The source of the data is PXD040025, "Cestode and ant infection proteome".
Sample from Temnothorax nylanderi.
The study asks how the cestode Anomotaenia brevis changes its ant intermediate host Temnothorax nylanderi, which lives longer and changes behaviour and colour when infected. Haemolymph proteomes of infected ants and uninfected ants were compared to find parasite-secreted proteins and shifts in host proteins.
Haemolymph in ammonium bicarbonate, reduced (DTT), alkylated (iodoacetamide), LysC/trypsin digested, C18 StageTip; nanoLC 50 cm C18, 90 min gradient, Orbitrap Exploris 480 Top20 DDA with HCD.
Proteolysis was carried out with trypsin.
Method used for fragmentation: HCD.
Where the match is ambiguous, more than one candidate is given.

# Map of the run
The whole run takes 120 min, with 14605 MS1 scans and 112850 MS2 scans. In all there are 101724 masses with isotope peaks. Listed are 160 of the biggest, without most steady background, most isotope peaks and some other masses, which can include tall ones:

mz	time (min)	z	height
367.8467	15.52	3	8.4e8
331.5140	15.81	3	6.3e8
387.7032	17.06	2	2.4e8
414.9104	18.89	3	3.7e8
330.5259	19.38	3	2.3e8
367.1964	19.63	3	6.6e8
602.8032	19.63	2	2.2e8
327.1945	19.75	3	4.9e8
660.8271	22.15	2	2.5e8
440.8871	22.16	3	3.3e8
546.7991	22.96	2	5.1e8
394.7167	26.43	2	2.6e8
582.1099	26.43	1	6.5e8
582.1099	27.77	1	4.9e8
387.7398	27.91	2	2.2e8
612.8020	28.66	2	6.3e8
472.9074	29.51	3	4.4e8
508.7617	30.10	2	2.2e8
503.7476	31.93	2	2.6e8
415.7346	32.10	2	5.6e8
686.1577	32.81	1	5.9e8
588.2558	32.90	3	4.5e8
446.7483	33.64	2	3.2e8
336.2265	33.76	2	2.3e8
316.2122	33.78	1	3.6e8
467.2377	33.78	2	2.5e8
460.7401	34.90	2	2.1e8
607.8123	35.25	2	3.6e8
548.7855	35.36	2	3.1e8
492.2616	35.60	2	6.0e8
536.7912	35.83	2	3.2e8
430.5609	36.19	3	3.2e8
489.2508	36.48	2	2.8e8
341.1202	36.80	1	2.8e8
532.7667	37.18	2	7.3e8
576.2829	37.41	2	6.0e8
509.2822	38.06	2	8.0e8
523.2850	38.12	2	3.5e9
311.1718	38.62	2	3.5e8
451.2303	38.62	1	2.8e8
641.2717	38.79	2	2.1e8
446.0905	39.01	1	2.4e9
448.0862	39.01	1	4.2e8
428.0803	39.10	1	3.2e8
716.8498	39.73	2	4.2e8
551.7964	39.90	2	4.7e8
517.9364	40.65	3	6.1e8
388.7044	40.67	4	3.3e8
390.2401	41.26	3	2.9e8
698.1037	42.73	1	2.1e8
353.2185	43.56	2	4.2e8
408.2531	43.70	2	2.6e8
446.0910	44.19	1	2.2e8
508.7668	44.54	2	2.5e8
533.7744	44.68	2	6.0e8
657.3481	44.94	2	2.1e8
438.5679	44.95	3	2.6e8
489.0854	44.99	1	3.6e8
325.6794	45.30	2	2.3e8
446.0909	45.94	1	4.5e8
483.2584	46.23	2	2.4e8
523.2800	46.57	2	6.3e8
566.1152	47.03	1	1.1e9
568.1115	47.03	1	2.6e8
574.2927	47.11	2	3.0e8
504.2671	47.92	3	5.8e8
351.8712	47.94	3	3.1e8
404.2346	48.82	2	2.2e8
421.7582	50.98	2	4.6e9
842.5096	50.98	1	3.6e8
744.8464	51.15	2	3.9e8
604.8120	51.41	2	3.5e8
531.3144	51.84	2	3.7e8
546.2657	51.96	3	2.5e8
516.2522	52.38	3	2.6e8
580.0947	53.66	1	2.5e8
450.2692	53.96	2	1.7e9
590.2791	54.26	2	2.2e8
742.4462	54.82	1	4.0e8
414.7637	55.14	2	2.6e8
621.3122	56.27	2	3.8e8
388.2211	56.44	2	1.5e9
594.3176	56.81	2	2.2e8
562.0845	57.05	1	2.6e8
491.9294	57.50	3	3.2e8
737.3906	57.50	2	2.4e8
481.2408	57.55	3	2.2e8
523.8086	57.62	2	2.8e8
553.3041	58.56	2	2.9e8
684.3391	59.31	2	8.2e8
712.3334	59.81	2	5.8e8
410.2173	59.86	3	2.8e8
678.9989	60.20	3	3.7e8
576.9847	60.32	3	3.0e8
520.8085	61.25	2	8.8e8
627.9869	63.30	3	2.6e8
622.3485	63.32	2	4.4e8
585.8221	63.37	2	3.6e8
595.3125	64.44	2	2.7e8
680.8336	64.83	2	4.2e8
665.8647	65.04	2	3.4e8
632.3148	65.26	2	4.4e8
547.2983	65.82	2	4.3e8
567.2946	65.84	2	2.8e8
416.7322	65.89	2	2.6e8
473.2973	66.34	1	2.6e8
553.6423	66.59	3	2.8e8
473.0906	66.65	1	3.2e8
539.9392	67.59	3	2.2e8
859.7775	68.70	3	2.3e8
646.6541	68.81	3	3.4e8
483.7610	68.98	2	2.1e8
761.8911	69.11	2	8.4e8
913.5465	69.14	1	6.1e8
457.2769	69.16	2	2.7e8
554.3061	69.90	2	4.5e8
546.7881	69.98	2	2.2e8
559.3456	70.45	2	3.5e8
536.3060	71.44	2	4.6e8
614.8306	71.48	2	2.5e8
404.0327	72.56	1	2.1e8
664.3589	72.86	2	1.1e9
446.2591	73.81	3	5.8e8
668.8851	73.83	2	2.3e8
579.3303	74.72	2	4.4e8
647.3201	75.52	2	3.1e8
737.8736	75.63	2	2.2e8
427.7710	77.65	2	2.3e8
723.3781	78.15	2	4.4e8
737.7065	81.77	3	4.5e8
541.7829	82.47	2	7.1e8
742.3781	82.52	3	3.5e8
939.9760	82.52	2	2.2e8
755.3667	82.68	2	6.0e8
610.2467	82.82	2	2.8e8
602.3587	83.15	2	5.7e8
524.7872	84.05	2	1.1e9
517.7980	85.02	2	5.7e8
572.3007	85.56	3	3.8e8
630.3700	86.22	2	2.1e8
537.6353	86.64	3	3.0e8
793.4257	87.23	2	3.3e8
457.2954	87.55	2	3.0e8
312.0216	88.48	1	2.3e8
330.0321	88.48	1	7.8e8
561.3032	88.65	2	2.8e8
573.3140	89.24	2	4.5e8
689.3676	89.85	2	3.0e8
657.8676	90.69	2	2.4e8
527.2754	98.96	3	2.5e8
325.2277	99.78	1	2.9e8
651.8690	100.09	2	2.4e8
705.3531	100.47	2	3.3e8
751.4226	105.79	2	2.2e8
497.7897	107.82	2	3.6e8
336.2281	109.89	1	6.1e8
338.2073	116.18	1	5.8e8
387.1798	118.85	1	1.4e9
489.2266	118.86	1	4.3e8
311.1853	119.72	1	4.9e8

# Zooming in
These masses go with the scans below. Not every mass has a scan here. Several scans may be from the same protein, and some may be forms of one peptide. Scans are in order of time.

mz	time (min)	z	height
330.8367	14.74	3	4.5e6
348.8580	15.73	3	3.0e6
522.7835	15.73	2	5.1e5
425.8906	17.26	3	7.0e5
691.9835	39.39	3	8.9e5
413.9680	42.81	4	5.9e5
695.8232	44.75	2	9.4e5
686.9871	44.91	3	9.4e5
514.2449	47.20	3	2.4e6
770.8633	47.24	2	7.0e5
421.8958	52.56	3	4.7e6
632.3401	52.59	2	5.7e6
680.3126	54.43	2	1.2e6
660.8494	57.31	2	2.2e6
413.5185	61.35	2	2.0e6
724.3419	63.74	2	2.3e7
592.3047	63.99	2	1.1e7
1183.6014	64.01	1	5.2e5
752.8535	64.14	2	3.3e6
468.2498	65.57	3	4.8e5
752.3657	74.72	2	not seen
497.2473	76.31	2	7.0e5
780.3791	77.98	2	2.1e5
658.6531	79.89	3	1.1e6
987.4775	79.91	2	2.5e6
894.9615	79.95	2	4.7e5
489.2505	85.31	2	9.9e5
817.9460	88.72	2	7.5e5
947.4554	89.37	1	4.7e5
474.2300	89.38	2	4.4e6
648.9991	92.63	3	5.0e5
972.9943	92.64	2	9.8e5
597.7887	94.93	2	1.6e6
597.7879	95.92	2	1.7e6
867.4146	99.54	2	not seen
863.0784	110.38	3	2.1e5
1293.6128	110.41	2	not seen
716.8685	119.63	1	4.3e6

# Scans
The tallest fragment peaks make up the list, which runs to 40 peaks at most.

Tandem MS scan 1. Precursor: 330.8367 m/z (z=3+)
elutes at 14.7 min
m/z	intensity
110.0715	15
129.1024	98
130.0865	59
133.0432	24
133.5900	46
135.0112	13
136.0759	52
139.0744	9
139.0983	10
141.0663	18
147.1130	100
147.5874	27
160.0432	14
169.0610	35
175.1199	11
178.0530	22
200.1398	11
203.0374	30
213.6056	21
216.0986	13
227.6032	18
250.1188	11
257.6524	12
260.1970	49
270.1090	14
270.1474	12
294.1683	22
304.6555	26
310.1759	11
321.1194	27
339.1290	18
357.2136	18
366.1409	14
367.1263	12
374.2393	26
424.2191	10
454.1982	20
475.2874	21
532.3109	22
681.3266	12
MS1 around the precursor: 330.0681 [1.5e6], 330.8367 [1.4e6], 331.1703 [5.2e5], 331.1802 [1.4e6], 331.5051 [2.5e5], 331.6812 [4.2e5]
Assignment: RHC(+57.02)LNYK
Probability correct: 0.95
Close rivals: nothing close
Protein: Arylphorin subunit alpha (DBV15_08815, A0A4S2KEL9, Temnothorax longispinosus)
What each peak is: 147.1130 y1, 129.1024 y1-H2O, 130.0865 y1-NH3, 136.0759 immonium Y, 147.5874 b2^2+, 133.0432 immonium C(cam), 294.1683 b2, 454.1982 b3, 227.6032 b3^2+, 110.0715 immonium H, 681.3266 b5, 310.1759 y2, 424.2191 y3, 139.0744 b2-NH3^2+

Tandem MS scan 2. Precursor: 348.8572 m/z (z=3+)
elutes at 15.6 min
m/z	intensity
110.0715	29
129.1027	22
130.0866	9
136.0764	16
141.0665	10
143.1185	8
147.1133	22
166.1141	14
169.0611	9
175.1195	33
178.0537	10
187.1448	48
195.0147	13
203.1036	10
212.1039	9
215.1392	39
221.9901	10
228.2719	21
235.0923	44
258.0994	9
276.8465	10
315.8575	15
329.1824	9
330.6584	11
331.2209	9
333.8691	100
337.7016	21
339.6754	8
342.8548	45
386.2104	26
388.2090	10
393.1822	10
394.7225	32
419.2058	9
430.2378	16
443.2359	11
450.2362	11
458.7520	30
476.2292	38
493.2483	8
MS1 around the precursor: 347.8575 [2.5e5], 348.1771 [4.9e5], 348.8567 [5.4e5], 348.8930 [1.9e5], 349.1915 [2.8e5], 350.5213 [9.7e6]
Assignment: QGANTIERR
Probability correct: 0.99
Close rivals: nothing close
Protein: Arylphorin subunit alpha (DBV15_08815, A0A4S2KEL9, Temnothorax longispinosus)
What each peak is: 342.8548 parent-H2O^3+, 175.1195 y1, 394.7225 y6^2+, 458.7520 y8^2+, 386.2104 y6-NH3^2+, 337.7016 y5^2+, 430.2378 y7^2+, 166.1141 y2^2+, 450.2362 y8-NH3^2+, 443.2359 y3-NH3, 329.1824 int(NTI), 331.2209 y2, 169.0611 b2-NH3

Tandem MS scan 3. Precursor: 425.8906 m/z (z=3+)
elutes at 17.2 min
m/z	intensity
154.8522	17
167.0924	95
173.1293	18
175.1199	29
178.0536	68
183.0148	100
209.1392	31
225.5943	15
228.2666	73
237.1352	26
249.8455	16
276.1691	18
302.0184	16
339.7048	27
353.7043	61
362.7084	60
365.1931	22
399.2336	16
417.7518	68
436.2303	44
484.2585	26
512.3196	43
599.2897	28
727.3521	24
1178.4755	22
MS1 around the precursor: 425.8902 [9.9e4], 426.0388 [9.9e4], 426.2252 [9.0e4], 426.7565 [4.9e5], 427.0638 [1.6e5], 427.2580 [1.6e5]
Assignment: HVQAIQDAHTR
Probability correct: 0.99
Close rivals: nothing close
Protein: Arylphorin subunit alpha (DBV15_08815, A0A4S2KEL9, Temnothorax longispinosus)
What each peak is: 436.2303 b4, 209.1392 a2, 175.1199 y1, 599.2897 y5, 484.2585 y4, 237.1352 b2, 727.3521 y6, 365.1931 b3, 276.1691 y2

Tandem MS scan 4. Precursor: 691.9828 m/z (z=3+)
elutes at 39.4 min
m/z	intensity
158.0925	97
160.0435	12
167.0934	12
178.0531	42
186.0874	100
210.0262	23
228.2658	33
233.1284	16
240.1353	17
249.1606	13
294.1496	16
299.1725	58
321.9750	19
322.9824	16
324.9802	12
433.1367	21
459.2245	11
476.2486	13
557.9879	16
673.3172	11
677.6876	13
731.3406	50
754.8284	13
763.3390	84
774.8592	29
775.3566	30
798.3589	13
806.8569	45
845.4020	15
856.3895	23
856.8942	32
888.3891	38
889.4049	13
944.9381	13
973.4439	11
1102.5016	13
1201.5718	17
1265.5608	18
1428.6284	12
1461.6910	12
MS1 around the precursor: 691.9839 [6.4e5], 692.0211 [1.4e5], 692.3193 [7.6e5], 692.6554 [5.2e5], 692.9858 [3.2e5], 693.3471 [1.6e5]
Assignment: NAIYSPYYEQHREEM(+15.99)K
Probability correct: 0.99
Close rivals: nothing close
Protein: Arylphorin subunit alpha (DBV15_08815, A0A4S2KEL9, Temnothorax longispinosus)
What each peak is: 186.0874 b2, 158.0925 a2, 763.3390 y11^2+, 299.1725 b3, 731.3406 y11-CH4SO^2+, 806.8569 y12^2+, 888.3891 y13^2+, 856.8942 y13-CH4SO^2+ iso1, 775.3566 y12-CH4SO^2+ iso1, 774.8592 y12-CH4SO^2+, 856.3895 y13-CH4SO^2+, 1265.5608 y9, 294.1496 y2, 845.4020 y6, 754.8284 y11-NH3^2+, 798.3589 y12-NH3^2+, 944.9381 y14^2+, 1102.5016 y8, 1428.6284 y10, 973.4439 y7

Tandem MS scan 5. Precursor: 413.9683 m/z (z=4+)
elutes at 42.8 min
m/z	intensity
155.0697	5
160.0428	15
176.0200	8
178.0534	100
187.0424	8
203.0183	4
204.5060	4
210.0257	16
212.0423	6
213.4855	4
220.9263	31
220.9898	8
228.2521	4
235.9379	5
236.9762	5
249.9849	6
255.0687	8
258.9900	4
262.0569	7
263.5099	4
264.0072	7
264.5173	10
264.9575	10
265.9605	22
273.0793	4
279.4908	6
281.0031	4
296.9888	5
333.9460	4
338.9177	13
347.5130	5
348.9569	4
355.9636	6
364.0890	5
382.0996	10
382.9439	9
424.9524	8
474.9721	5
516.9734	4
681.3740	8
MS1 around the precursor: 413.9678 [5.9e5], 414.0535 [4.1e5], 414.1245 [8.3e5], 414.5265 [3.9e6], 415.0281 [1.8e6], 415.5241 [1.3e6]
Assignment: RHC(+57.02)LNYKPFVYR
Probability correct: 0.60
Close rivals: something else (confidence 0.40)
Protein: Arylphorin subunit alpha (DBV15_08815, A0A4S2KEL9, Temnothorax longispinosus), if the peptide is right
What each peak is: 681.3740 y5

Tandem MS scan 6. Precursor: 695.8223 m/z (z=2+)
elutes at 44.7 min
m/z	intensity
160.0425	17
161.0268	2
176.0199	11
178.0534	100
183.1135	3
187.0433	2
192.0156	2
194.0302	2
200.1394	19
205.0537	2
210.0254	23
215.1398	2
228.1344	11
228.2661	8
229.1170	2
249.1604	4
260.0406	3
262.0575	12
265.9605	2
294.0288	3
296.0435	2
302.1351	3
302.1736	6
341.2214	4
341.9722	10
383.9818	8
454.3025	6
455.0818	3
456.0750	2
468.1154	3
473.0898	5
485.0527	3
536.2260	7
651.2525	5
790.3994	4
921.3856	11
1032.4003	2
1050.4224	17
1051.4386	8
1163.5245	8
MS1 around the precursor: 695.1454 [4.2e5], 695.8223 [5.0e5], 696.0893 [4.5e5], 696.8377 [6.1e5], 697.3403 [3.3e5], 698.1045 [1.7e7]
Assignment: NLIEGNVDSC(+57.02)NR
Probability correct: 0.90
Close rivals: nothing close
Protein: Arylphorin subunit alpha (DBV15_08815, A0A4S2KEL9, Temnothorax longispinosus)
What each peak is: 200.1394 a2, 1050.4224 y9, 921.3856 y8, 228.1344 b2, 536.2260 y4, 651.2525 y5, 341.2214 b3, 302.1351 int(VDS)

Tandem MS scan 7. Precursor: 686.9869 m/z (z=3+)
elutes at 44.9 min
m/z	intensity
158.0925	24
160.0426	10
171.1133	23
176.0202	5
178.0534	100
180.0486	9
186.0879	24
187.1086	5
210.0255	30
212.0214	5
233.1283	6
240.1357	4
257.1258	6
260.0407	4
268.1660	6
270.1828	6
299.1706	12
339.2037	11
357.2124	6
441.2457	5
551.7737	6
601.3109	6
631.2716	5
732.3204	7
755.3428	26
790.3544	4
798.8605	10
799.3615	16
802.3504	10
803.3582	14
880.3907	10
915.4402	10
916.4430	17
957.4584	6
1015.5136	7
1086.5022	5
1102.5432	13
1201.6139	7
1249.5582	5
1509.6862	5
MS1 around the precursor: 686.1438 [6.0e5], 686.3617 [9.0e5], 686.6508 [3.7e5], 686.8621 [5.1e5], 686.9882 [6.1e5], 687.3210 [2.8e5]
Assignment: NAIYSPYYEQHREEMK at M+1
Probability correct: 0.90
Close rivals: nothing close
Protein: Arylphorin subunit alpha (DBV15_08815, A0A4S2KEL9, Temnothorax longispinosus)
What each peak is: 755.3428 y11^2+, 158.0925 a2, 186.0879 b2, 799.3615 y12^2+ iso1, 299.1706 b3, 880.3907 y13^2+, 798.8605 y12^2+, 957.4584 y7, 1086.5022 y8, 1509.6862 y11, 1249.5582 y9, 790.3544 y12-NH3^2+

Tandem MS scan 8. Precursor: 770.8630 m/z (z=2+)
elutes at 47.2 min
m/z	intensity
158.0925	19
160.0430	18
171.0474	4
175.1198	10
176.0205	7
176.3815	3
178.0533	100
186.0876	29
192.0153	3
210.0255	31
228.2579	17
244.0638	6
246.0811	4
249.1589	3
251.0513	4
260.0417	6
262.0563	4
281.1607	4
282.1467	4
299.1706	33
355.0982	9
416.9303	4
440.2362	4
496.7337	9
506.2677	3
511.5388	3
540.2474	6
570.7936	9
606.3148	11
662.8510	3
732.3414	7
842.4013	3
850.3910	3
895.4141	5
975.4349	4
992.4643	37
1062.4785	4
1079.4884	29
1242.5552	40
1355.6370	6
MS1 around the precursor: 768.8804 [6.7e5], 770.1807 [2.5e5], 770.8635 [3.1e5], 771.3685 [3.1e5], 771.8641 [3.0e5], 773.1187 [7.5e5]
Against scan 4, the neutral mass is about 533.22 Da lighter. The peaks in common include that scan's b2 and b3. Shifted by that mass, divided by the ion's charge: that scan's y7 to 440.2362 (y3 here), y9 to 732.3414 (y5 here), y10 to 895.4141 (y6 here), y11^2+ to 496.7337 (y7^2+ here), y12^2+ to 540.2474 (y8^2+ here).
Assignment: NAIYSPYYEQHR
Probability correct: 0.99
Close rivals: nothing close
Protein: Arylphorin subunit alpha (DBV15_08815, A0A4S2KEL9, Temnothorax longispinosus)
What each peak is: 1242.5552 y9, 992.4643 y7, 299.1706 b3, 1079.4884 y8, 186.0876 b2, 158.0925 a2, 175.1198 y1, 496.7337 y7^2+, 732.3414 y5, 1355.6370 y10, 540.2474 y8^2+, 895.4141 y6, 282.1467 b3-NH3, 440.2362 y3, 975.4349 y7-NH3, 281.1607 b3-H2O

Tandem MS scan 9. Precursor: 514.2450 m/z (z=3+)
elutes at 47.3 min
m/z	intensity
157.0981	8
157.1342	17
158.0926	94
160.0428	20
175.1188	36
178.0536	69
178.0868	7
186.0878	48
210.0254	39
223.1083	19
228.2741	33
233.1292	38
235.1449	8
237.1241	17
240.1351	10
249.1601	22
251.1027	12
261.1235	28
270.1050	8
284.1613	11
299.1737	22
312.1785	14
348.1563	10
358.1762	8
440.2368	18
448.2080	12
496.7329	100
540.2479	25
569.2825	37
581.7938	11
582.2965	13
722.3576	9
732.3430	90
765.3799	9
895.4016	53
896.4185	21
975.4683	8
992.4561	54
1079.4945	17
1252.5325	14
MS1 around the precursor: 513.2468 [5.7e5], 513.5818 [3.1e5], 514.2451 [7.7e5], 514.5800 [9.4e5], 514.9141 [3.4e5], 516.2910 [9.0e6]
Same neutral mass as scan 8, at another charge and at about the same time. Shared peaks include that scan's y1, y3, y5, y6, y7, y7^2+, y8 and y8^2+.
Assignment: NAIYSPYYEQHR
Probability correct: 0.99
Close rivals: nothing close
Protein: Arylphorin subunit alpha (DBV15_08815, A0A4S2KEL9, Temnothorax longispinosus)
What each peak is: 496.7329 y7^2+, 158.0926 a2, 732.3430 y5, 992.4561 y7, 895.4016 y6, 186.0878 b2, 233.1292 int(PY-CO), 569.2825 y4, 175.1188 y1, 261.1235 int(PY), 540.2479 y8^2+, 299.1737 b3, 223.1083 int(YS-CO), 440.2368 y3, 1079.4945 y8, 312.1785 y2, 251.1027 int(YS), 448.2080 y6^2+, 348.1563 int(YSP)

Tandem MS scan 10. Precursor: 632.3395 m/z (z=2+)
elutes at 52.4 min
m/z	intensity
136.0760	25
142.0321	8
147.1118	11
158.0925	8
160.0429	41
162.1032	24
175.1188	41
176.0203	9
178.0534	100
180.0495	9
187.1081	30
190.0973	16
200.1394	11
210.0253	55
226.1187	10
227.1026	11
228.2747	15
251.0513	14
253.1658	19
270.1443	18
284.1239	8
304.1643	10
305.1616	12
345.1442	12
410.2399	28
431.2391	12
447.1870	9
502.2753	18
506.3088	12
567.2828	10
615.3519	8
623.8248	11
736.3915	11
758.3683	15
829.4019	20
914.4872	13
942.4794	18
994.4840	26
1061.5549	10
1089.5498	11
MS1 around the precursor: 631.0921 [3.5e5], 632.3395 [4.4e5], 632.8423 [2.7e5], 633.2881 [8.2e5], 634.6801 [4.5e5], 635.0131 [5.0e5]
Assignment: LREETEALFR
Probability correct: 0.99
Close rivals: nothing close
Protein: Arylphorin subunit alpha (DBV15_08815, A0A4S2KEL9, Temnothorax longispinosus)
What each peak is: 175.1188 y1, 994.4840 y8, 829.4019 b7, 253.1658 b2-NH3, 942.4794 b8, 758.3683 b6, 914.4872 a8, 506.3088 y4, 305.1616 y2-NH3, 623.8248 parent-NH3^2+, 1089.5498 b9, 736.3915 y6, 1061.5549 a9, 567.2828 y9-NH3^2+, 158.0925 y1-NH3

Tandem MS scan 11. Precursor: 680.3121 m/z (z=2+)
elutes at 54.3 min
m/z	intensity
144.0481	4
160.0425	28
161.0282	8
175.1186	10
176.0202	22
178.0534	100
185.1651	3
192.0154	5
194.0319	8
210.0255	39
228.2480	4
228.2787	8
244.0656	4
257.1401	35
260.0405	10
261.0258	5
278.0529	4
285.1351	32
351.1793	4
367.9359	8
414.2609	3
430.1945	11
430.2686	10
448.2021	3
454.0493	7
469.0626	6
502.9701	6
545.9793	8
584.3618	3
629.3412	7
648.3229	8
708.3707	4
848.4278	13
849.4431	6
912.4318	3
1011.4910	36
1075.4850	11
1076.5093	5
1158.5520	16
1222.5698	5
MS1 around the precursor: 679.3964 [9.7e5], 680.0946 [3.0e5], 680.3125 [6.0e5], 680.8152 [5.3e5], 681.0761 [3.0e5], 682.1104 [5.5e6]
Assignment: HFYGM(+15.99)YDALAR
Probability correct: 0.99
Close rivals: nothing close
Protein: Arylphorin subunit alpha (DBV15_08815, A0A4S2KEL9, Temnothorax longispinosus)
What each peak is: 1011.4910 y9-CH4SO, 257.1401 a2, 285.1351 b2, 848.4278 y8-CH4SO, 1075.4850 y9, 430.1945 b3-H2O, 175.1186 y1, 1222.5698 y10, 708.3707 y6, 448.2021 b3, 912.4318 y8

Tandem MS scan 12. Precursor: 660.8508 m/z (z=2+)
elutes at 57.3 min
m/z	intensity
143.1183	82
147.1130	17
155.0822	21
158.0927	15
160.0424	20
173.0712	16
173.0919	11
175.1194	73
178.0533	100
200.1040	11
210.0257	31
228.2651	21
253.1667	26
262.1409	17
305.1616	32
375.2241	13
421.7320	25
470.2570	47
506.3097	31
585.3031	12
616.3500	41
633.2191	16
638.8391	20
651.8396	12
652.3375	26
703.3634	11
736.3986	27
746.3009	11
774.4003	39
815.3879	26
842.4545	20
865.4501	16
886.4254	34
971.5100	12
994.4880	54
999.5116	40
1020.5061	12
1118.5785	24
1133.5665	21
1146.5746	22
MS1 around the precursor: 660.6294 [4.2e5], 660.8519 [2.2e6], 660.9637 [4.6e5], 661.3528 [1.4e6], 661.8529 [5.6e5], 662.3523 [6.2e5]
Against scan 10, this peptide measures about 57.02 Da heavier. Shared peaks include that scan's y1, y4, y6 and y8. Moved by the same mass: scan 10's b6 to 815.3879, b7 to 886.4254, b8 to 999.5116, b9 to 1146.5746.
Assignment: (+57.02)-LREETEALFR
Probability correct: 0.65
Close rivals: something else (confidence 0.35)
Protein: Arylphorin subunit alpha (DBV15_08815, A0A4S2KEL9, Temnothorax longispinosus), if the peptide is right
What each peak is: 143.1183 a1, 175.1194 y1, 994.4880 y8, 999.5116 b8, 886.4254 b7, 305.1616 y2-NH3, 506.3097 y4, 736.3986 y6, 815.3879 b6, 652.3375 parent-NH3^2+, 1118.5785 a9, 1146.5746 b9, 1133.5665 y9-NH3, 865.4501 y7, 158.0927 y1-NH3, 585.3031 b4, 651.8396 parent-H2O^2+

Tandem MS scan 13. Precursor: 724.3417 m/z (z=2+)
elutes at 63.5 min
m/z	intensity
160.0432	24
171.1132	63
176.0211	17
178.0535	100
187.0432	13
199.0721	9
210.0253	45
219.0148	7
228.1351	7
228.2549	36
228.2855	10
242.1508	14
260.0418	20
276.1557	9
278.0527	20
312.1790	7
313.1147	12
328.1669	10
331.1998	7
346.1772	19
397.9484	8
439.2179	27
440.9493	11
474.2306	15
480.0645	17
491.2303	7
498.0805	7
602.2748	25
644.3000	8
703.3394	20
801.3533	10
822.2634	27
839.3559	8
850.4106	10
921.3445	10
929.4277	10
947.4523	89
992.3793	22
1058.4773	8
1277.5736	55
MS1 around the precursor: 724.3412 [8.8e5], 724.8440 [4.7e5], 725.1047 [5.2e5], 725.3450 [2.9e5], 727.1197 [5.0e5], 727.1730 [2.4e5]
Assignment: AVGGSEPFTYYEK
Probability correct: 0.99
Close rivals: nothing close
Protein: Arylphorin subunit alpha (DBV15_08815, A0A4S2KEL9, Temnothorax longispinosus)
What each peak is: 947.4523 y7, 171.1132 b2, 1277.5736 y11, 439.2179 y3, 346.1772 int(PFT), 474.2306 y7^2+, 328.1669 int(PFT-H2O), 801.3533 int(PFTYYE), 276.1557 y2, 1058.4773 y8-H2O, 228.1351 b3

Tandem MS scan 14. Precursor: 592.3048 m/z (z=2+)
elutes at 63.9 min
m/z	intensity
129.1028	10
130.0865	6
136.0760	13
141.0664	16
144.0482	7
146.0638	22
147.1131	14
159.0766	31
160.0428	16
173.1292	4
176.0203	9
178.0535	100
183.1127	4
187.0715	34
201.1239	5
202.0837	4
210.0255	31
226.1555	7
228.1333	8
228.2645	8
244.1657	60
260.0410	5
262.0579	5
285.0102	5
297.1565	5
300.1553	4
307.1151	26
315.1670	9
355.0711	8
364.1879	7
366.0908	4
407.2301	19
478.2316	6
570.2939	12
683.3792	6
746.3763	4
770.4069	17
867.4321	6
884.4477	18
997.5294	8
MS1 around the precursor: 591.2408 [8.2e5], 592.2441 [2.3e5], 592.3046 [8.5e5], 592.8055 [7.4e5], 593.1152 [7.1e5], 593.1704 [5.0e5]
Assignment: GELNSLYYPK
Probability correct: 0.99
Close rivals: nothing close
Protein: Arylphorin subunit alpha (DBV15_08815, A0A4S2KEL9, Temnothorax longispinosus)
What each peak is: 244.1657 y2, 187.0715 b2, 159.0766 a2, 407.2301 y3, 884.4477 y7, 770.4069 y6, 147.1131 y1, 136.0760 immonium Y, 570.2939 y4, 129.1028 y1-H2O, 315.1670 int(LNS), 228.1333 int(LN), 997.5294 y8, 226.1555 y2-H2O, 364.1879 int(SLY), 683.3792 y5, 867.4321 y7-NH3, 478.2316 int(NSLY), 130.0865 y1-NH3, 297.1565 int(LNS-H2O), 201.1239 int(SL), 300.1553 b3, 173.1292 int(SL-CO), 202.0837 int(NS), 183.1127 int(SL-H2O)

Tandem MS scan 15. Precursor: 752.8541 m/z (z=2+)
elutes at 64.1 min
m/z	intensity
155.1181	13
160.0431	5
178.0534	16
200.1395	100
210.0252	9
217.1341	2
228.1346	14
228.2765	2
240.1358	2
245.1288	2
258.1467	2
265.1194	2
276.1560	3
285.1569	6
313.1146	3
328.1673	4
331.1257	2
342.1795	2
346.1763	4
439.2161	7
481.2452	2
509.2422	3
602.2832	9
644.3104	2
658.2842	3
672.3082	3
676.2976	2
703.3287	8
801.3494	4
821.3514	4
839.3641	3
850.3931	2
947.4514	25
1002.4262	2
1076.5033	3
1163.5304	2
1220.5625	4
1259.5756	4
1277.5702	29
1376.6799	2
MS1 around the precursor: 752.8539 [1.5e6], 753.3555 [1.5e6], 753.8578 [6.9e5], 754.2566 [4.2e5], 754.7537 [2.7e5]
Relative to scan 13, the neutral mass is about 57.02 Da heavier. Shared peaks include that scan's y2, y3, y7 and y11. Shifted by that mass: scan 13's b2 to 228.1346, b3 to 285.1569.
Assignment: (+57.02)-AVGGSEPFTYYEK
Probability correct: 0.65
Close rivals: something else (confidence 0.35)
Protein: Arylphorin subunit alpha (DBV15_08815, A0A4S2KEL9, Temnothorax longispinosus), if the peptide is right
What each peak is: 200.1395 a2, 1277.5702 y11, 947.4514 y7, 228.1346 b2, 602.2832 y4, 703.3287 y5, 439.2161 y3, 285.1569 b3, 1220.5625 y10, 346.1763 int(PFT), 801.3494 int(PFTYYE), 1259.5756 y11-H2O, 328.1673 int(PFT-H2O), 276.1560 y2, 1076.5033 y8, 509.2422 int(PFTY), 672.3082 int(PFTYY), 850.3931 y6, 245.1288 int(PF), 265.1194 int(TY), 258.1467 y2-H2O, 1163.5304 y9, 342.1795 b4, 331.1257 int(GGSE), 217.1341 int(PF-CO)

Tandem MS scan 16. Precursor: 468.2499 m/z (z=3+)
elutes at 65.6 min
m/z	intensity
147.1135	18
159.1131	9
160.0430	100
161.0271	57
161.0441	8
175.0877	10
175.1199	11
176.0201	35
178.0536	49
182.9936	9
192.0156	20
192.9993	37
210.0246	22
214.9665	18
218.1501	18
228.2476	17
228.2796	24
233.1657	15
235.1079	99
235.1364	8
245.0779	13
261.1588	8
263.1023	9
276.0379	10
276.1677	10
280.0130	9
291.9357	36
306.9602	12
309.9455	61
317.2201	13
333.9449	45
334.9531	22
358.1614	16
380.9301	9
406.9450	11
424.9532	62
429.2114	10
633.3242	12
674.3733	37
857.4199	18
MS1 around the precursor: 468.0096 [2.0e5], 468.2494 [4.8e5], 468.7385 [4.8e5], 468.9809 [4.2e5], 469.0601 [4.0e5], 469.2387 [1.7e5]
Assignment: LFVSVSHLDETR
Probability correct: 0.90
Close rivals: nothing close
Protein: Arylphorin subunit alpha (DBV15_08815, A0A4S2KEL9, Temnothorax longispinosus)
What each peak is: 857.4199 y7, 233.1657 a2, 633.3242 y5, 175.1199 y1, 276.1677 y2, 429.2114 y7^2+, 261.1588 b2

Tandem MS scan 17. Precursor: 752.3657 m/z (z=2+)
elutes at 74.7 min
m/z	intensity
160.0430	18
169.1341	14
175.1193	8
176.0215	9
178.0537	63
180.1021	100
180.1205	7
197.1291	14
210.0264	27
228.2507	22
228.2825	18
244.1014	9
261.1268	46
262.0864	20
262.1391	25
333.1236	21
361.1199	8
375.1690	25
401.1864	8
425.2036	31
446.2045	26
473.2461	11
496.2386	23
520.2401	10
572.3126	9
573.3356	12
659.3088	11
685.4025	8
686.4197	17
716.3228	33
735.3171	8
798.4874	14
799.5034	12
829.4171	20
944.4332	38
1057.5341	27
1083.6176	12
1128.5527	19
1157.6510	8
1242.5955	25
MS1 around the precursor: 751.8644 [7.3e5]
Assignment: IM(+15.99)NAIDLGYAYDK at M+1
Probability correct: 0.99
Close rivals: nothing close
Protein: Arylphorin subunit alpha (DBV15_08815, A0A4S2KEL9, Temnothorax longispinosus)
What each peak is: 261.1268 b2, 944.4332 y8, 716.3228 y6, 425.2036 y3, 446.2045 b4, 1242.5955 y11, 262.1391 y2, 375.1690 b3, 496.2386 y4, 333.1236 int(M(+15.99)NA), 262.0864 int(M(+15.99)N), 1128.5527 y10, 197.1291 b2-CH4SO, 659.3088 y5

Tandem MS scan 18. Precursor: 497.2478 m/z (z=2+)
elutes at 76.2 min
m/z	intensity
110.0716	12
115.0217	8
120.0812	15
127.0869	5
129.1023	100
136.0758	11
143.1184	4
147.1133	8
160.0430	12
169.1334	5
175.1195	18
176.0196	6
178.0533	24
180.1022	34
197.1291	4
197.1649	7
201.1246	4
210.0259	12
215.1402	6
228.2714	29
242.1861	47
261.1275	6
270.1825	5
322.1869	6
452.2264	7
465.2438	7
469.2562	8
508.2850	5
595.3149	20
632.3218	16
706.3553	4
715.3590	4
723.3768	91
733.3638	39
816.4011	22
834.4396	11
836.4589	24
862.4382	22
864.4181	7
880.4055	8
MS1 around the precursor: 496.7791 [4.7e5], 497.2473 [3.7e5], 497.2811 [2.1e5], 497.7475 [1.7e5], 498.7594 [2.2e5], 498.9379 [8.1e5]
Assignment: IM(+15.99)TYFFR
Probability correct: 0.99
Close rivals: nothing close
Protein: Arylphorin subunit alpha (DBV15_08815, A0A4S2KEL9, Temnothorax longispinosus)
What each peak is: 733.3638 y5, 816.4011 y6-CH4SO, 175.1195 y1, 632.3218 y4, 120.0812 immonium F, 136.0758 immonium Y, 469.2562 y3, 880.4055 y6, 452.2264 y3-NH3, 322.1869 y2, 261.1275 b2, 715.3590 y5-H2O, 197.1291 b2-CH4SO

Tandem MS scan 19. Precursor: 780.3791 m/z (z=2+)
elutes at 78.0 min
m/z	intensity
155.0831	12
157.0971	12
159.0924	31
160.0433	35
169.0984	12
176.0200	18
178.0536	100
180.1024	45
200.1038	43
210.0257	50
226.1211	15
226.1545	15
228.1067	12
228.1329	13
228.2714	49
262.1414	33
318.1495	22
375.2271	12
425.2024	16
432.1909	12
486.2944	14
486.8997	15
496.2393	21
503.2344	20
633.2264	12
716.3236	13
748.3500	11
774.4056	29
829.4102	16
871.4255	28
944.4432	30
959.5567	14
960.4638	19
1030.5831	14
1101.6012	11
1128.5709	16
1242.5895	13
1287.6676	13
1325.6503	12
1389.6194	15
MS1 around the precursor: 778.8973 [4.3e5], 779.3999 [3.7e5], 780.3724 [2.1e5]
Assignment: (+57.02)-IM(+15.99)NAIDLGYAYDK
Probability correct: 0.85
Close rivals: something else (confidence 0.15)
Protein: Arylphorin subunit alpha (DBV15_08815, A0A4S2KEL9, Temnothorax longispinosus)
What each peak is: 262.1414 y2, 944.4432 y8, 318.1495 b2, 496.2393 y4, 503.2344 b4, 829.4102 y7, 1128.5709 y10, 425.2024 y3, 1389.6194 y12, 1242.5895 y11, 716.3236 y6, 432.1909 b3

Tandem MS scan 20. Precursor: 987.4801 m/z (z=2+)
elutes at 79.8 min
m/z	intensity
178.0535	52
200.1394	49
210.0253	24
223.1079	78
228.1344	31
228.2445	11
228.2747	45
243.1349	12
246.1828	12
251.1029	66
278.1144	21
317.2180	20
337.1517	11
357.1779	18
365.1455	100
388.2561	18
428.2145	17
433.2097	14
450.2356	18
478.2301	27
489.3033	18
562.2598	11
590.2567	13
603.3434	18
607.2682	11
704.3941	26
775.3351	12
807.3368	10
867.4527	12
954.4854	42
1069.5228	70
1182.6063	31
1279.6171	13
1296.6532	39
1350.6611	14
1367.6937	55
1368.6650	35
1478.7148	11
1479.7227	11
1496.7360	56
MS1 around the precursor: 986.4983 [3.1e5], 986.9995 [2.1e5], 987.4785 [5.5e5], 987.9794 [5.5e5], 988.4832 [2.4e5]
Assignment: SYNIEANIDSYTNTAAVK
Probability correct: 0.99
Close rivals: nothing close
Protein: Arylphorin subunit alpha (DBV15_08815, A0A4S2KEL9, Temnothorax longispinosus)
What each peak is: 365.1455 b3, 223.1079 a2, 1069.5228 y10, 251.1029 b2, 1496.7360 y14, 1367.6937 y13, 200.1394 int(NI-CO), 954.4854 y9, 1296.6532 y12, 1182.6063 y11, 228.1344 int(NI), 478.2301 b4, 704.3941 y7, 278.1144 int(YN), 317.2180 y3, 357.1779 int(NIE), 450.2356 a4, 489.3033 y5, 388.2561 y4, 603.3434 y6, 428.2145 int(NIEA), 1350.6611 y13-NH3, 1279.6171 y12-NH3, 590.2567 b5-NH3, 246.1828 y2, 243.1349 int(IE), 867.4527 y8, 775.3351 b7-NH3, 607.2682 b5, 1479.7227 y14-NH3, 337.1517 a3, 1478.7148 y14-H2O

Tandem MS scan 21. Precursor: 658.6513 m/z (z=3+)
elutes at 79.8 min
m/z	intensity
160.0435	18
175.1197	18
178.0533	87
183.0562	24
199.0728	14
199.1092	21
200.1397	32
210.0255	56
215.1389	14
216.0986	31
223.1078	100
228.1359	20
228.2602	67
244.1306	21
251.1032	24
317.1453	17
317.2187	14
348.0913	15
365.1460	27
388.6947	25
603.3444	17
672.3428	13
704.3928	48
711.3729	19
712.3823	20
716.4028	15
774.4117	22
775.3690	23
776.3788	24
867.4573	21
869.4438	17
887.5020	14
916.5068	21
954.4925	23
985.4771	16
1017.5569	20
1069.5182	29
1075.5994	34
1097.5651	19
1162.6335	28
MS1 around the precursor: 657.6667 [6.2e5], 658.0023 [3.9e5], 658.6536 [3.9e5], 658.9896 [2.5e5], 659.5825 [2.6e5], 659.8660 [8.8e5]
The same neutral mass as scan 20, in a different charge state and at about the same time. The peaks in common include scan 20's b2, b3, y3, y6, y7, y8, y9 and y10.
Assignment: SYNIEANIDSYTNTAAVK
Probability correct: 0.90
Close rivals: nothing close
Protein: Arylphorin subunit alpha (DBV15_08815, A0A4S2KEL9, Temnothorax longispinosus)
What each peak is: 223.1078 a2, 704.3928 y7, 1069.5182 y10, 365.1460 b3, 251.1032 b2, 954.4925 y9, 867.4573 y8, 244.1306 int(TAA), 603.3444 y6, 317.1453 int(TNT), 317.2187 y3

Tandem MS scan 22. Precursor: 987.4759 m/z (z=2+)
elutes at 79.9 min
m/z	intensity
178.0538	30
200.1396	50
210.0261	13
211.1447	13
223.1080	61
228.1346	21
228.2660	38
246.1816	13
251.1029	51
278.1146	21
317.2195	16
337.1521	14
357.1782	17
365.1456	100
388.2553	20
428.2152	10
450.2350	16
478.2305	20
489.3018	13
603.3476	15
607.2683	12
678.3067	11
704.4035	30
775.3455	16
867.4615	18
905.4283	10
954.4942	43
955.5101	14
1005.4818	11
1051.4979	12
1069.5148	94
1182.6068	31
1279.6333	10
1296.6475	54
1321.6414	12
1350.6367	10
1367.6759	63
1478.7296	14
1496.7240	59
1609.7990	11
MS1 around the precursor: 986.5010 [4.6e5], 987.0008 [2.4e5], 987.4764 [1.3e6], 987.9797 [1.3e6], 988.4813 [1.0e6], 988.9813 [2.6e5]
The same neutral mass as scan 21, in a different charge state and at about the same time. The peaks in common include scan 21's b2, b3, y3, y6, y7, y8, y9 and y10.
Assignment: SYNIEANIDSYTNTAAVK
Probability correct: 0.99
Close rivals: nothing close
Protein: Arylphorin subunit alpha (DBV15_08815, A0A4S2KEL9, Temnothorax longispinosus)
What each peak is: 365.1456 b3, 1069.5148 y10, 1367.6759 y13, 223.1080 a2, 1496.7240 y14, 1296.6475 y12, 251.1029 b2, 200.1396 int(NI-CO), 954.4942 y9, 1182.6068 y11, 704.4035 y7, 278.1146 int(YN), 228.1346 int(NI), 388.2553 y4, 478.2305 b4, 867.4615 y8, 357.1782 int(NIE), 317.2195 y3, 450.2350 a4, 603.3476 y6, 1478.7296 y14-H2O, 337.1521 a3, 489.3018 y5, 246.1816 y2, 1051.4979 y10-H2O, 607.2683 b5, 678.3067 b6, 1609.7990 y15, 428.2152 int(NIEA), 1279.6333 y12-NH3, 1350.6367 y13-NH3, 905.4283 b8

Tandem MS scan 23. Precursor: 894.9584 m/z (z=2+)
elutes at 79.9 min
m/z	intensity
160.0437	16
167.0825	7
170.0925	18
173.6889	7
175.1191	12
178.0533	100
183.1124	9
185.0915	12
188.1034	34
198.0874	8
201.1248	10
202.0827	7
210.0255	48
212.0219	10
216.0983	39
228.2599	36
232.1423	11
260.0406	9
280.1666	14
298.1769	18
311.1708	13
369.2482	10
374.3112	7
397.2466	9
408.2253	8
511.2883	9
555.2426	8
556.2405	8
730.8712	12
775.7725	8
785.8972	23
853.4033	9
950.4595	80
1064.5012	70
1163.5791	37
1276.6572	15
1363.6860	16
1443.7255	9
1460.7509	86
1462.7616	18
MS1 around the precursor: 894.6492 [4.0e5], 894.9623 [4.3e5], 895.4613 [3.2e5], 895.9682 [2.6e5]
Assignment: ISQPSLVNPSLYEEGR
Probability correct: 0.99
Close rivals: nothing close
Protein: Arylphorin subunit alpha (DBV15_08815, A0A4S2KEL9, Temnothorax longispinosus)
What each peak is: 1460.7509 y13, 950.4595 y8, 1064.5012 y9, 216.0983 int(SQ), 1163.5791 y10, 188.1034 int(SQ-CO), 785.8972 y14-H2O^2+, 298.1769 int(PSL), 1363.6860 y12, 1276.6572 y11, 280.1666 int(PSL-H2O), 311.1708 b3-H2O, 185.0915 int(PS), 730.8712 y13^2+, 175.1191 y1, 232.1423 y2, 201.1248 b2, 183.1124 b2-H2O, 1443.7255 y13-NH3, 511.2883 int(PSLVN), 397.2466 int(PSLV), 853.4033 y7, 408.2253 b4-H2O, 198.0874 int(SQ-H2O), 167.0825 int(PS-H2O)

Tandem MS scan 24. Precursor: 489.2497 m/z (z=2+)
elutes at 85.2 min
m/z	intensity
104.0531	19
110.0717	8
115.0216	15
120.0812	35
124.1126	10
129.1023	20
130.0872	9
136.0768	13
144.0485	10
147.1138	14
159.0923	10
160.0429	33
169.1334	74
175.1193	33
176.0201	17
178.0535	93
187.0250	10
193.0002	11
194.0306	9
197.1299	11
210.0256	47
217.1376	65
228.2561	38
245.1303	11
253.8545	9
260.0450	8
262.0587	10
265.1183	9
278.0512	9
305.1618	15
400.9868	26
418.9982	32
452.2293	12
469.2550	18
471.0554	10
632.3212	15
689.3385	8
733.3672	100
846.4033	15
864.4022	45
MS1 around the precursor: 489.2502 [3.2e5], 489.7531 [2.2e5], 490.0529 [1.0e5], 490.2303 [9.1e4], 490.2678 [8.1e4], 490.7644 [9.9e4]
Against scan 18, this peptide measures about 16.00 Da lighter. Recurring here: scan 18's y1, y3, y4 and y5. Moved by the same mass: that scan's b2 to 245.1303, y6 to 864.4022.
Assignment: IMTYFFR
Probability correct: 0.98
Close rivals: nothing close
Protein: Arylphorin subunit alpha (DBV15_08815, A0A4S2KEL9, Temnothorax longispinosus)
What each peak is: 733.3672 y5, 217.1376 a2, 864.4022 y6, 120.0812 immonium F, 175.1193 y1, 104.0531 immonium M, 469.2550 y3, 846.4033 y6-H2O, 305.1618 y2-NH3, 632.3212 y4, 136.0768 immonium Y, 452.2293 y3-NH3, 245.1303 b2, 265.1183 int(TY)

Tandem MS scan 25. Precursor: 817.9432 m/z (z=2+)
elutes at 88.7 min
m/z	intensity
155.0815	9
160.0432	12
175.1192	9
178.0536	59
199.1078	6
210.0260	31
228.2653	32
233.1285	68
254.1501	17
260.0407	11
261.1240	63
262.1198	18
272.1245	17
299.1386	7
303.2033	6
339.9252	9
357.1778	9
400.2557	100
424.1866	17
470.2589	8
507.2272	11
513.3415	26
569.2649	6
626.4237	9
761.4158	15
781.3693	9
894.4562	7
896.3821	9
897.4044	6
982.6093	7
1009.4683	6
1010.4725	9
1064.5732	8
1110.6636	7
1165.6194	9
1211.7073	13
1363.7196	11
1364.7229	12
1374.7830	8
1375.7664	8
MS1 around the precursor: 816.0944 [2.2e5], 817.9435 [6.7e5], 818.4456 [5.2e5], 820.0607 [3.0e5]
Assignment: PYYTQNELILPGVK
Probability correct: 0.99
Close rivals: nothing close
Protein: Arylphorin subunit alpha (DBV15_08815, A0A4S2KEL9, Temnothorax longispinosus)
What each peak is: 400.2557 y4, 233.1285 a2, 261.1240 b2, 513.3415 y5, 424.1866 b3, 254.1501 int(PGV), 1211.7073 y11, 507.2272 b4-H2O, 626.4237 y6, 357.1778 int(NEL), 155.0815 int(PG), 896.3821 b7, 1374.7830 y12, 1110.6636 y10, 982.6093 y9, 1009.4683 b8, 303.2033 y3

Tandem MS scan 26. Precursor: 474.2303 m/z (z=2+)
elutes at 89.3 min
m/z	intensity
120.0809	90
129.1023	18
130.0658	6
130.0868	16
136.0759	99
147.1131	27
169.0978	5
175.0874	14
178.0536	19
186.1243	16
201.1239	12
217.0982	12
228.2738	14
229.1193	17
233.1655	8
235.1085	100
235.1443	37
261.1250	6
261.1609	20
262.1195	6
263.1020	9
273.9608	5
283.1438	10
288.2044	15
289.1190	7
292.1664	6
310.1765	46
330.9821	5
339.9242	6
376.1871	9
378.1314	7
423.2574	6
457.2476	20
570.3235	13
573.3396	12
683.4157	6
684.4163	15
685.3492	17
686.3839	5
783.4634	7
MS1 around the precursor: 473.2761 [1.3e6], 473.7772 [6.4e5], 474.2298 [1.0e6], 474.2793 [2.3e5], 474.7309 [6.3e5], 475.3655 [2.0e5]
Assignment: DFDIFYK
Probability correct: 0.99
Close rivals: nothing close
Protein: Arylphorin subunit alpha (DBV15_08815, A0A4S2KEL9, Temnothorax longispinosus)
What each peak is: 235.1085 a2, 136.0759 immonium Y, 120.0809 immonium F, 310.1765 y2, 147.1131 y1, 457.2476 y3, 261.1609 int(IF), 129.1023 y1-H2O, 685.3492 y5, 229.1193 int(DI), 130.0868 y1-NH3, 570.3235 y4, 201.1239 int(DI-CO), 376.1871 int(FDI), 263.1020 b2, 233.1655 int(IF-CO), 378.1314 b3, 292.1664 y2-H2O

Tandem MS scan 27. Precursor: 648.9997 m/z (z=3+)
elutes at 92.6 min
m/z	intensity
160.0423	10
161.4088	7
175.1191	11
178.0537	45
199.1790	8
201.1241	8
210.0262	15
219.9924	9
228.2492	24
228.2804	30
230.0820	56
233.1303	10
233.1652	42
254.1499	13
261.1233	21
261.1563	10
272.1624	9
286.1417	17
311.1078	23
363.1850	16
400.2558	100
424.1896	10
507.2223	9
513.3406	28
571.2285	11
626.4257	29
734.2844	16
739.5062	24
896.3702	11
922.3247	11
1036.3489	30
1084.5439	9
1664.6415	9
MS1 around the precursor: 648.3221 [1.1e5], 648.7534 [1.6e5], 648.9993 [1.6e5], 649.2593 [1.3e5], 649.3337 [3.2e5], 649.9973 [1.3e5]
Against scan 25, the neutral mass is about 310.11 Da heavier. Shared peaks include scan 25's y4, y5 and y6. Shifted by that mass: that scan's b2 to 571.2285 (b4 here), b3 to 734.2844 (b5 here).
Assignment: YM(+15.99)PYYTQNELILPGVK
Probability correct: 0.90
Close rivals: nothing close
Protein: Arylphorin subunit alpha (DBV15_08815, A0A4S2KEL9, Temnothorax longispinosus)
What each peak is: 400.2558 y4, 626.4257 y6, 513.3406 y5, 739.5062 y7, 311.1078 b2, 734.2844 b5, 254.1499 int(PGV), 571.2285 b4, 424.1896 int(PYY), 507.2223 b4-CH4SO

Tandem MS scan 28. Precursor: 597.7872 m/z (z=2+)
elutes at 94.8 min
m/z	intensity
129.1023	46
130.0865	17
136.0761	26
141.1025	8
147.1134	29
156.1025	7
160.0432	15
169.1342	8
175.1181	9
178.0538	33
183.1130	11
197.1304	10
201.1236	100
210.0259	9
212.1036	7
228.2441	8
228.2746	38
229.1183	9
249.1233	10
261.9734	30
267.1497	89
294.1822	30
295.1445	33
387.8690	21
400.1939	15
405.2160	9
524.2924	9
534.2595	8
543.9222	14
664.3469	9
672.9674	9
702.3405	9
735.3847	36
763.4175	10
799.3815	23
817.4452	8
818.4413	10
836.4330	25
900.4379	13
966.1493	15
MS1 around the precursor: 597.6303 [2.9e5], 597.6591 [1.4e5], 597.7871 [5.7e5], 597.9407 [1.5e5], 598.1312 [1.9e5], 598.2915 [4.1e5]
Assignment: FFTPNM(+15.99)FFK
Probability correct: 0.99
Close rivals: nothing close
Protein: Arylphorin subunit alpha (DBV15_08815, A0A4S2KEL9, Temnothorax longispinosus)
What each peak is: 267.1497 a2, 129.1023 y1-H2O, 735.3847 y6-CH4SO, 295.1445 b2, 294.1822 y2, 147.1134 y1, 836.4330 y7-CH4SO, 799.3815 y6, 130.0865 y1-NH3, 400.1939 y6^2+, 900.4379 y7, 702.3405 y5, 524.2924 y4-CH4SO

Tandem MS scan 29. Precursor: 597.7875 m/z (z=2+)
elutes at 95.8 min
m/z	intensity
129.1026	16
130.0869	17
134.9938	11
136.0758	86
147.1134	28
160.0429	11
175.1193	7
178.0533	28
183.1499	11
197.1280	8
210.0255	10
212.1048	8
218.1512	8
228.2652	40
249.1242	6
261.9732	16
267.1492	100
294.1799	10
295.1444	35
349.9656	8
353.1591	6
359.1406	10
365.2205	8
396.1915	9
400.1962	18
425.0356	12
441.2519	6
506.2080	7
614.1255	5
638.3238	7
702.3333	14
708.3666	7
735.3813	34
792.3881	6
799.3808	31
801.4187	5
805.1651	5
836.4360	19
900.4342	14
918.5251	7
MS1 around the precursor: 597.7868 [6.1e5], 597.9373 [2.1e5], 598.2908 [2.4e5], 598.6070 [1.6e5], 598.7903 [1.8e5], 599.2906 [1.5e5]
Same precursor as scan 28. Shared peaks include scan 28's b2, y1, y2, y5, y6, y6^2+ and y7.
Assignment: FFTPNM(+15.99)FFK
Probability correct: 0.99
Close rivals: nothing close
Protein: Arylphorin subunit alpha (DBV15_08815, A0A4S2KEL9, Temnothorax longispinosus)
What each peak is: 267.1492 a2, 295.1444 b2, 735.3813 y6-CH4SO, 799.3808 y6, 147.1134 y1, 836.4360 y7-CH4SO, 400.1962 y6^2+, 130.0869 y1-NH3, 129.1026 y1-H2O, 900.4342 y7, 702.3333 y5, 294.1799 y2, 359.1406 int(PNM(+15.99)), 396.1915 b3, 212.1048 int(PN), 506.2080 int(PNM(+15.99)F), 441.2519 y3, 249.1242 int(FT)

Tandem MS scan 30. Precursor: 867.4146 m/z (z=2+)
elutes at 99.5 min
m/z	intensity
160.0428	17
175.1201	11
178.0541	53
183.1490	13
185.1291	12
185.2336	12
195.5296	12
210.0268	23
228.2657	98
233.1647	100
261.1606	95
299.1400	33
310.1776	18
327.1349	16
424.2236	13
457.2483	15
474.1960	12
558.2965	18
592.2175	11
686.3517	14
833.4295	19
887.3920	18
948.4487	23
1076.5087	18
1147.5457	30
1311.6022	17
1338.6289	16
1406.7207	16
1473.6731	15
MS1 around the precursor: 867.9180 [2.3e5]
Assignment: LFYYAQDFQTFYK
Probability correct: 0.99
Close rivals: nothing close
Protein: Arylphorin subunit alpha (DBV15_08815, A0A4S2KEL9, Temnothorax longispinosus)
What each peak is: 233.1647 a2, 261.1606 b2, 299.1400 int(YY-CO), 1147.5457 y9, 948.4487 y7, 833.4295 y6, 1076.5087 y8, 558.2965 y4, 310.1776 y2, 327.1349 int(YY), 457.2483 y3, 1473.6731 y11, 686.3517 y5, 424.2236 b3

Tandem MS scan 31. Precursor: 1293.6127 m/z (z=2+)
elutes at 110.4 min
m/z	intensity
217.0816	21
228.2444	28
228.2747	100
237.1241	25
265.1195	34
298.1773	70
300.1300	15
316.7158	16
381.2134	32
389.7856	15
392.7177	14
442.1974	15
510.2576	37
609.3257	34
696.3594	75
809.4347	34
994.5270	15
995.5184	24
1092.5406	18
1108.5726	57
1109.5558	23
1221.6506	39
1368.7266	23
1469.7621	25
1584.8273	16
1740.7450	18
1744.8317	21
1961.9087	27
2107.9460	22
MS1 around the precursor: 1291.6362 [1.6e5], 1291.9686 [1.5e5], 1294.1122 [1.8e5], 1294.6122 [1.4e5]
Assignment: LTTYFDTC(+57.02)DTFINNALSVESFK
Probability correct: 0.99
Close rivals: nothing close
Protein: Arylphorin subunit alpha (DBV15_08815, A0A4S2KEL9, Temnothorax longispinosus)
What each peak is: 696.3594 y6, 298.1773 b3-H2O, 1108.5726 y10, 1221.6506 y11, 510.2576 y4, 265.1195 int(TY), 609.3257 y5, 809.4347 y7, 381.2134 y3, 1469.7621 y13, 237.1241 int(TY-CO), 1368.7266 y12, 2107.9460 y18, 217.0816 int(DT), 1744.8317 y15, 300.1300 int(NNA), 994.5270 y9

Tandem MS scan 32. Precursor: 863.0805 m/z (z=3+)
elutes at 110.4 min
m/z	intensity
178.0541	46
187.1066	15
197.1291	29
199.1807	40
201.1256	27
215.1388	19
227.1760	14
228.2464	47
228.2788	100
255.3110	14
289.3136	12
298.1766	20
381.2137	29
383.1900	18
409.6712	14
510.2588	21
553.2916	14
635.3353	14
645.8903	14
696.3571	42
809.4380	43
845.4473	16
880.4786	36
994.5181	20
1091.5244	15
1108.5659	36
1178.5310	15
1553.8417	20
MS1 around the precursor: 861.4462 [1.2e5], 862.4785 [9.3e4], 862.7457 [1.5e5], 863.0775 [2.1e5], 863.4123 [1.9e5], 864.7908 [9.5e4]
Assignment: LTTYFDTC(+57.02)DTFINNALSVESFK at M+1
Probability correct: 0.90
Close rivals: nothing close
Protein: Arylphorin subunit alpha (DBV15_08815, A0A4S2KEL9, Temnothorax longispinosus)
What each peak is: 809.4380 y7, 696.3571 y6, 880.4786 y8, 1108.5659 y10, 197.1291 b2-H2O, 381.2137 y3, 201.1256 int(LS), 510.2588 y4, 994.5181 y9, 298.1766 b3-H2O, 215.1388 b2, 187.1066 int(SV)

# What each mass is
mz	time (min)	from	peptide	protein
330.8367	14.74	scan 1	RHC(+57.02)LNYK	Arylphorin subunit alpha (A0A4S2KEL9)
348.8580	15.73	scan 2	QGANTIERR	Arylphorin subunit alpha (A0A4S2KEL9)
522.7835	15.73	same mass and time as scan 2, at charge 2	QGANTIERR	Arylphorin subunit alpha (A0A4S2KEL9)
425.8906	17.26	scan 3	HVQAIQDAHTR	Arylphorin subunit alpha (A0A4S2KEL9)
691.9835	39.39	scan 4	NAIYSPYYEQHREEM(+15.99)K	Arylphorin subunit alpha (A0A4S2KEL9)
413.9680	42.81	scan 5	RHC(+57.02)LNYKPFVYR (uncertain)	Arylphorin subunit alpha (A0A4S2KEL9), if the peptide is right
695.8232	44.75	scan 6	NLIEGNVDSC(+57.02)NR	Arylphorin subunit alpha (A0A4S2KEL9)
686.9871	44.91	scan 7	NAIYSPYYEQHREEMK at M+1	Arylphorin subunit alpha (A0A4S2KEL9)
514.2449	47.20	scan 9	NAIYSPYYEQHR	Arylphorin subunit alpha (A0A4S2KEL9)
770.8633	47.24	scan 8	NAIYSPYYEQHR	Arylphorin subunit alpha (A0A4S2KEL9)
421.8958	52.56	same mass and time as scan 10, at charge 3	LREETEALFR	Arylphorin subunit alpha (A0A4S2KEL9)
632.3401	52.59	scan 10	LREETEALFR	Arylphorin subunit alpha (A0A4S2KEL9)
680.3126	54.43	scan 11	HFYGM(+15.99)YDALAR	Arylphorin subunit alpha (A0A4S2KEL9)
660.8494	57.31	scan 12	(+57.02)-LREETEALFR (uncertain)	Arylphorin subunit alpha (A0A4S2KEL9), if the peptide is right
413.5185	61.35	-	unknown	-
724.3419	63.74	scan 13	AVGGSEPFTYYEK	Arylphorin subunit alpha (A0A4S2KEL9)
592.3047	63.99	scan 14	GELNSLYYPK	Arylphorin subunit alpha (A0A4S2KEL9)
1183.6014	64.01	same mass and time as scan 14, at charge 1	GELNSLYYPK	Arylphorin subunit alpha (A0A4S2KEL9)
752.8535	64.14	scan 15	(+57.02)-AVGGSEPFTYYEK (uncertain)	Arylphorin subunit alpha (A0A4S2KEL9), if the peptide is right
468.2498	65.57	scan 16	LFVSVSHLDETR	Arylphorin subunit alpha (A0A4S2KEL9)
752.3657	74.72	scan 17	IM(+15.99)NAIDLGYAYDK at M+1	Arylphorin subunit alpha (A0A4S2KEL9)
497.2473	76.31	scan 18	IM(+15.99)TYFFR	Arylphorin subunit alpha (A0A4S2KEL9)
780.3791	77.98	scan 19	(+57.02)-IM(+15.99)NAIDLGYAYDK	Arylphorin subunit alpha (A0A4S2KEL9)
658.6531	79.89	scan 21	SYNIEANIDSYTNTAAVK	Arylphorin subunit alpha (A0A4S2KEL9)
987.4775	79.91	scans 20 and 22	SYNIEANIDSYTNTAAVK	Arylphorin subunit alpha (A0A4S2KEL9)
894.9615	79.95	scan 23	ISQPSLVNPSLYEEGR	Arylphorin subunit alpha (A0A4S2KEL9)
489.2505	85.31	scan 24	IMTYFFR	Arylphorin subunit alpha (A0A4S2KEL9)
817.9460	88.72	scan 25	PYYTQNELILPGVK	Arylphorin subunit alpha (A0A4S2KEL9)
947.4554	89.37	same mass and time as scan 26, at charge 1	DFDIFYK	Arylphorin subunit alpha (A0A4S2KEL9)
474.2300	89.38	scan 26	DFDIFYK	Arylphorin subunit alpha (A0A4S2KEL9)
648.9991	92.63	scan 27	YM(+15.99)PYYTQNELILPGVK	Arylphorin subunit alpha (A0A4S2KEL9)
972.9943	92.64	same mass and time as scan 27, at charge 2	YM(+15.99)PYYTQNELILPGVK	Arylphorin subunit alpha (A0A4S2KEL9)
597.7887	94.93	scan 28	FFTPNM(+15.99)FFK	Arylphorin subunit alpha (A0A4S2KEL9)
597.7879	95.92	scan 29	FFTPNM(+15.99)FFK	Arylphorin subunit alpha (A0A4S2KEL9)
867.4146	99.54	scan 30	LFYYAQDFQTFYK	Arylphorin subunit alpha (A0A4S2KEL9)
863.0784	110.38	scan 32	LTTYFDTC(+57.02)DTFINNALSVESFK at M+1	Arylphorin subunit alpha (A0A4S2KEL9)
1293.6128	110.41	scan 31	LTTYFDTC(+57.02)DTFINNALSVESFK	Arylphorin subunit alpha (A0A4S2KEL9)
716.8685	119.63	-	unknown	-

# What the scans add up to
- Scans 1, 2, 3, 4, 6, 7, 8, 9, 10, 11, 13, 14, 16, 17, 18, 19, 20, 21, 22, 23, 24, 25, 26, 27, 28, 29, 30, 31 and 32: 21 peptides of Arylphorin subunit alpha (DBV15_08815, A0A4S2KEL9, Temnothorax longispinosus). These scans cover residues 114-129, 134-146, 360-372, 390-412, 451-457, 461-476, 485-506, 517-523, 580-588, 612-624, 689-697, 1029-1039, 1324-1335, 1435-1468, 1482-1501 and 1508-1514 of its 2626 residues. Scans 5, 12 and 15 may belong here too.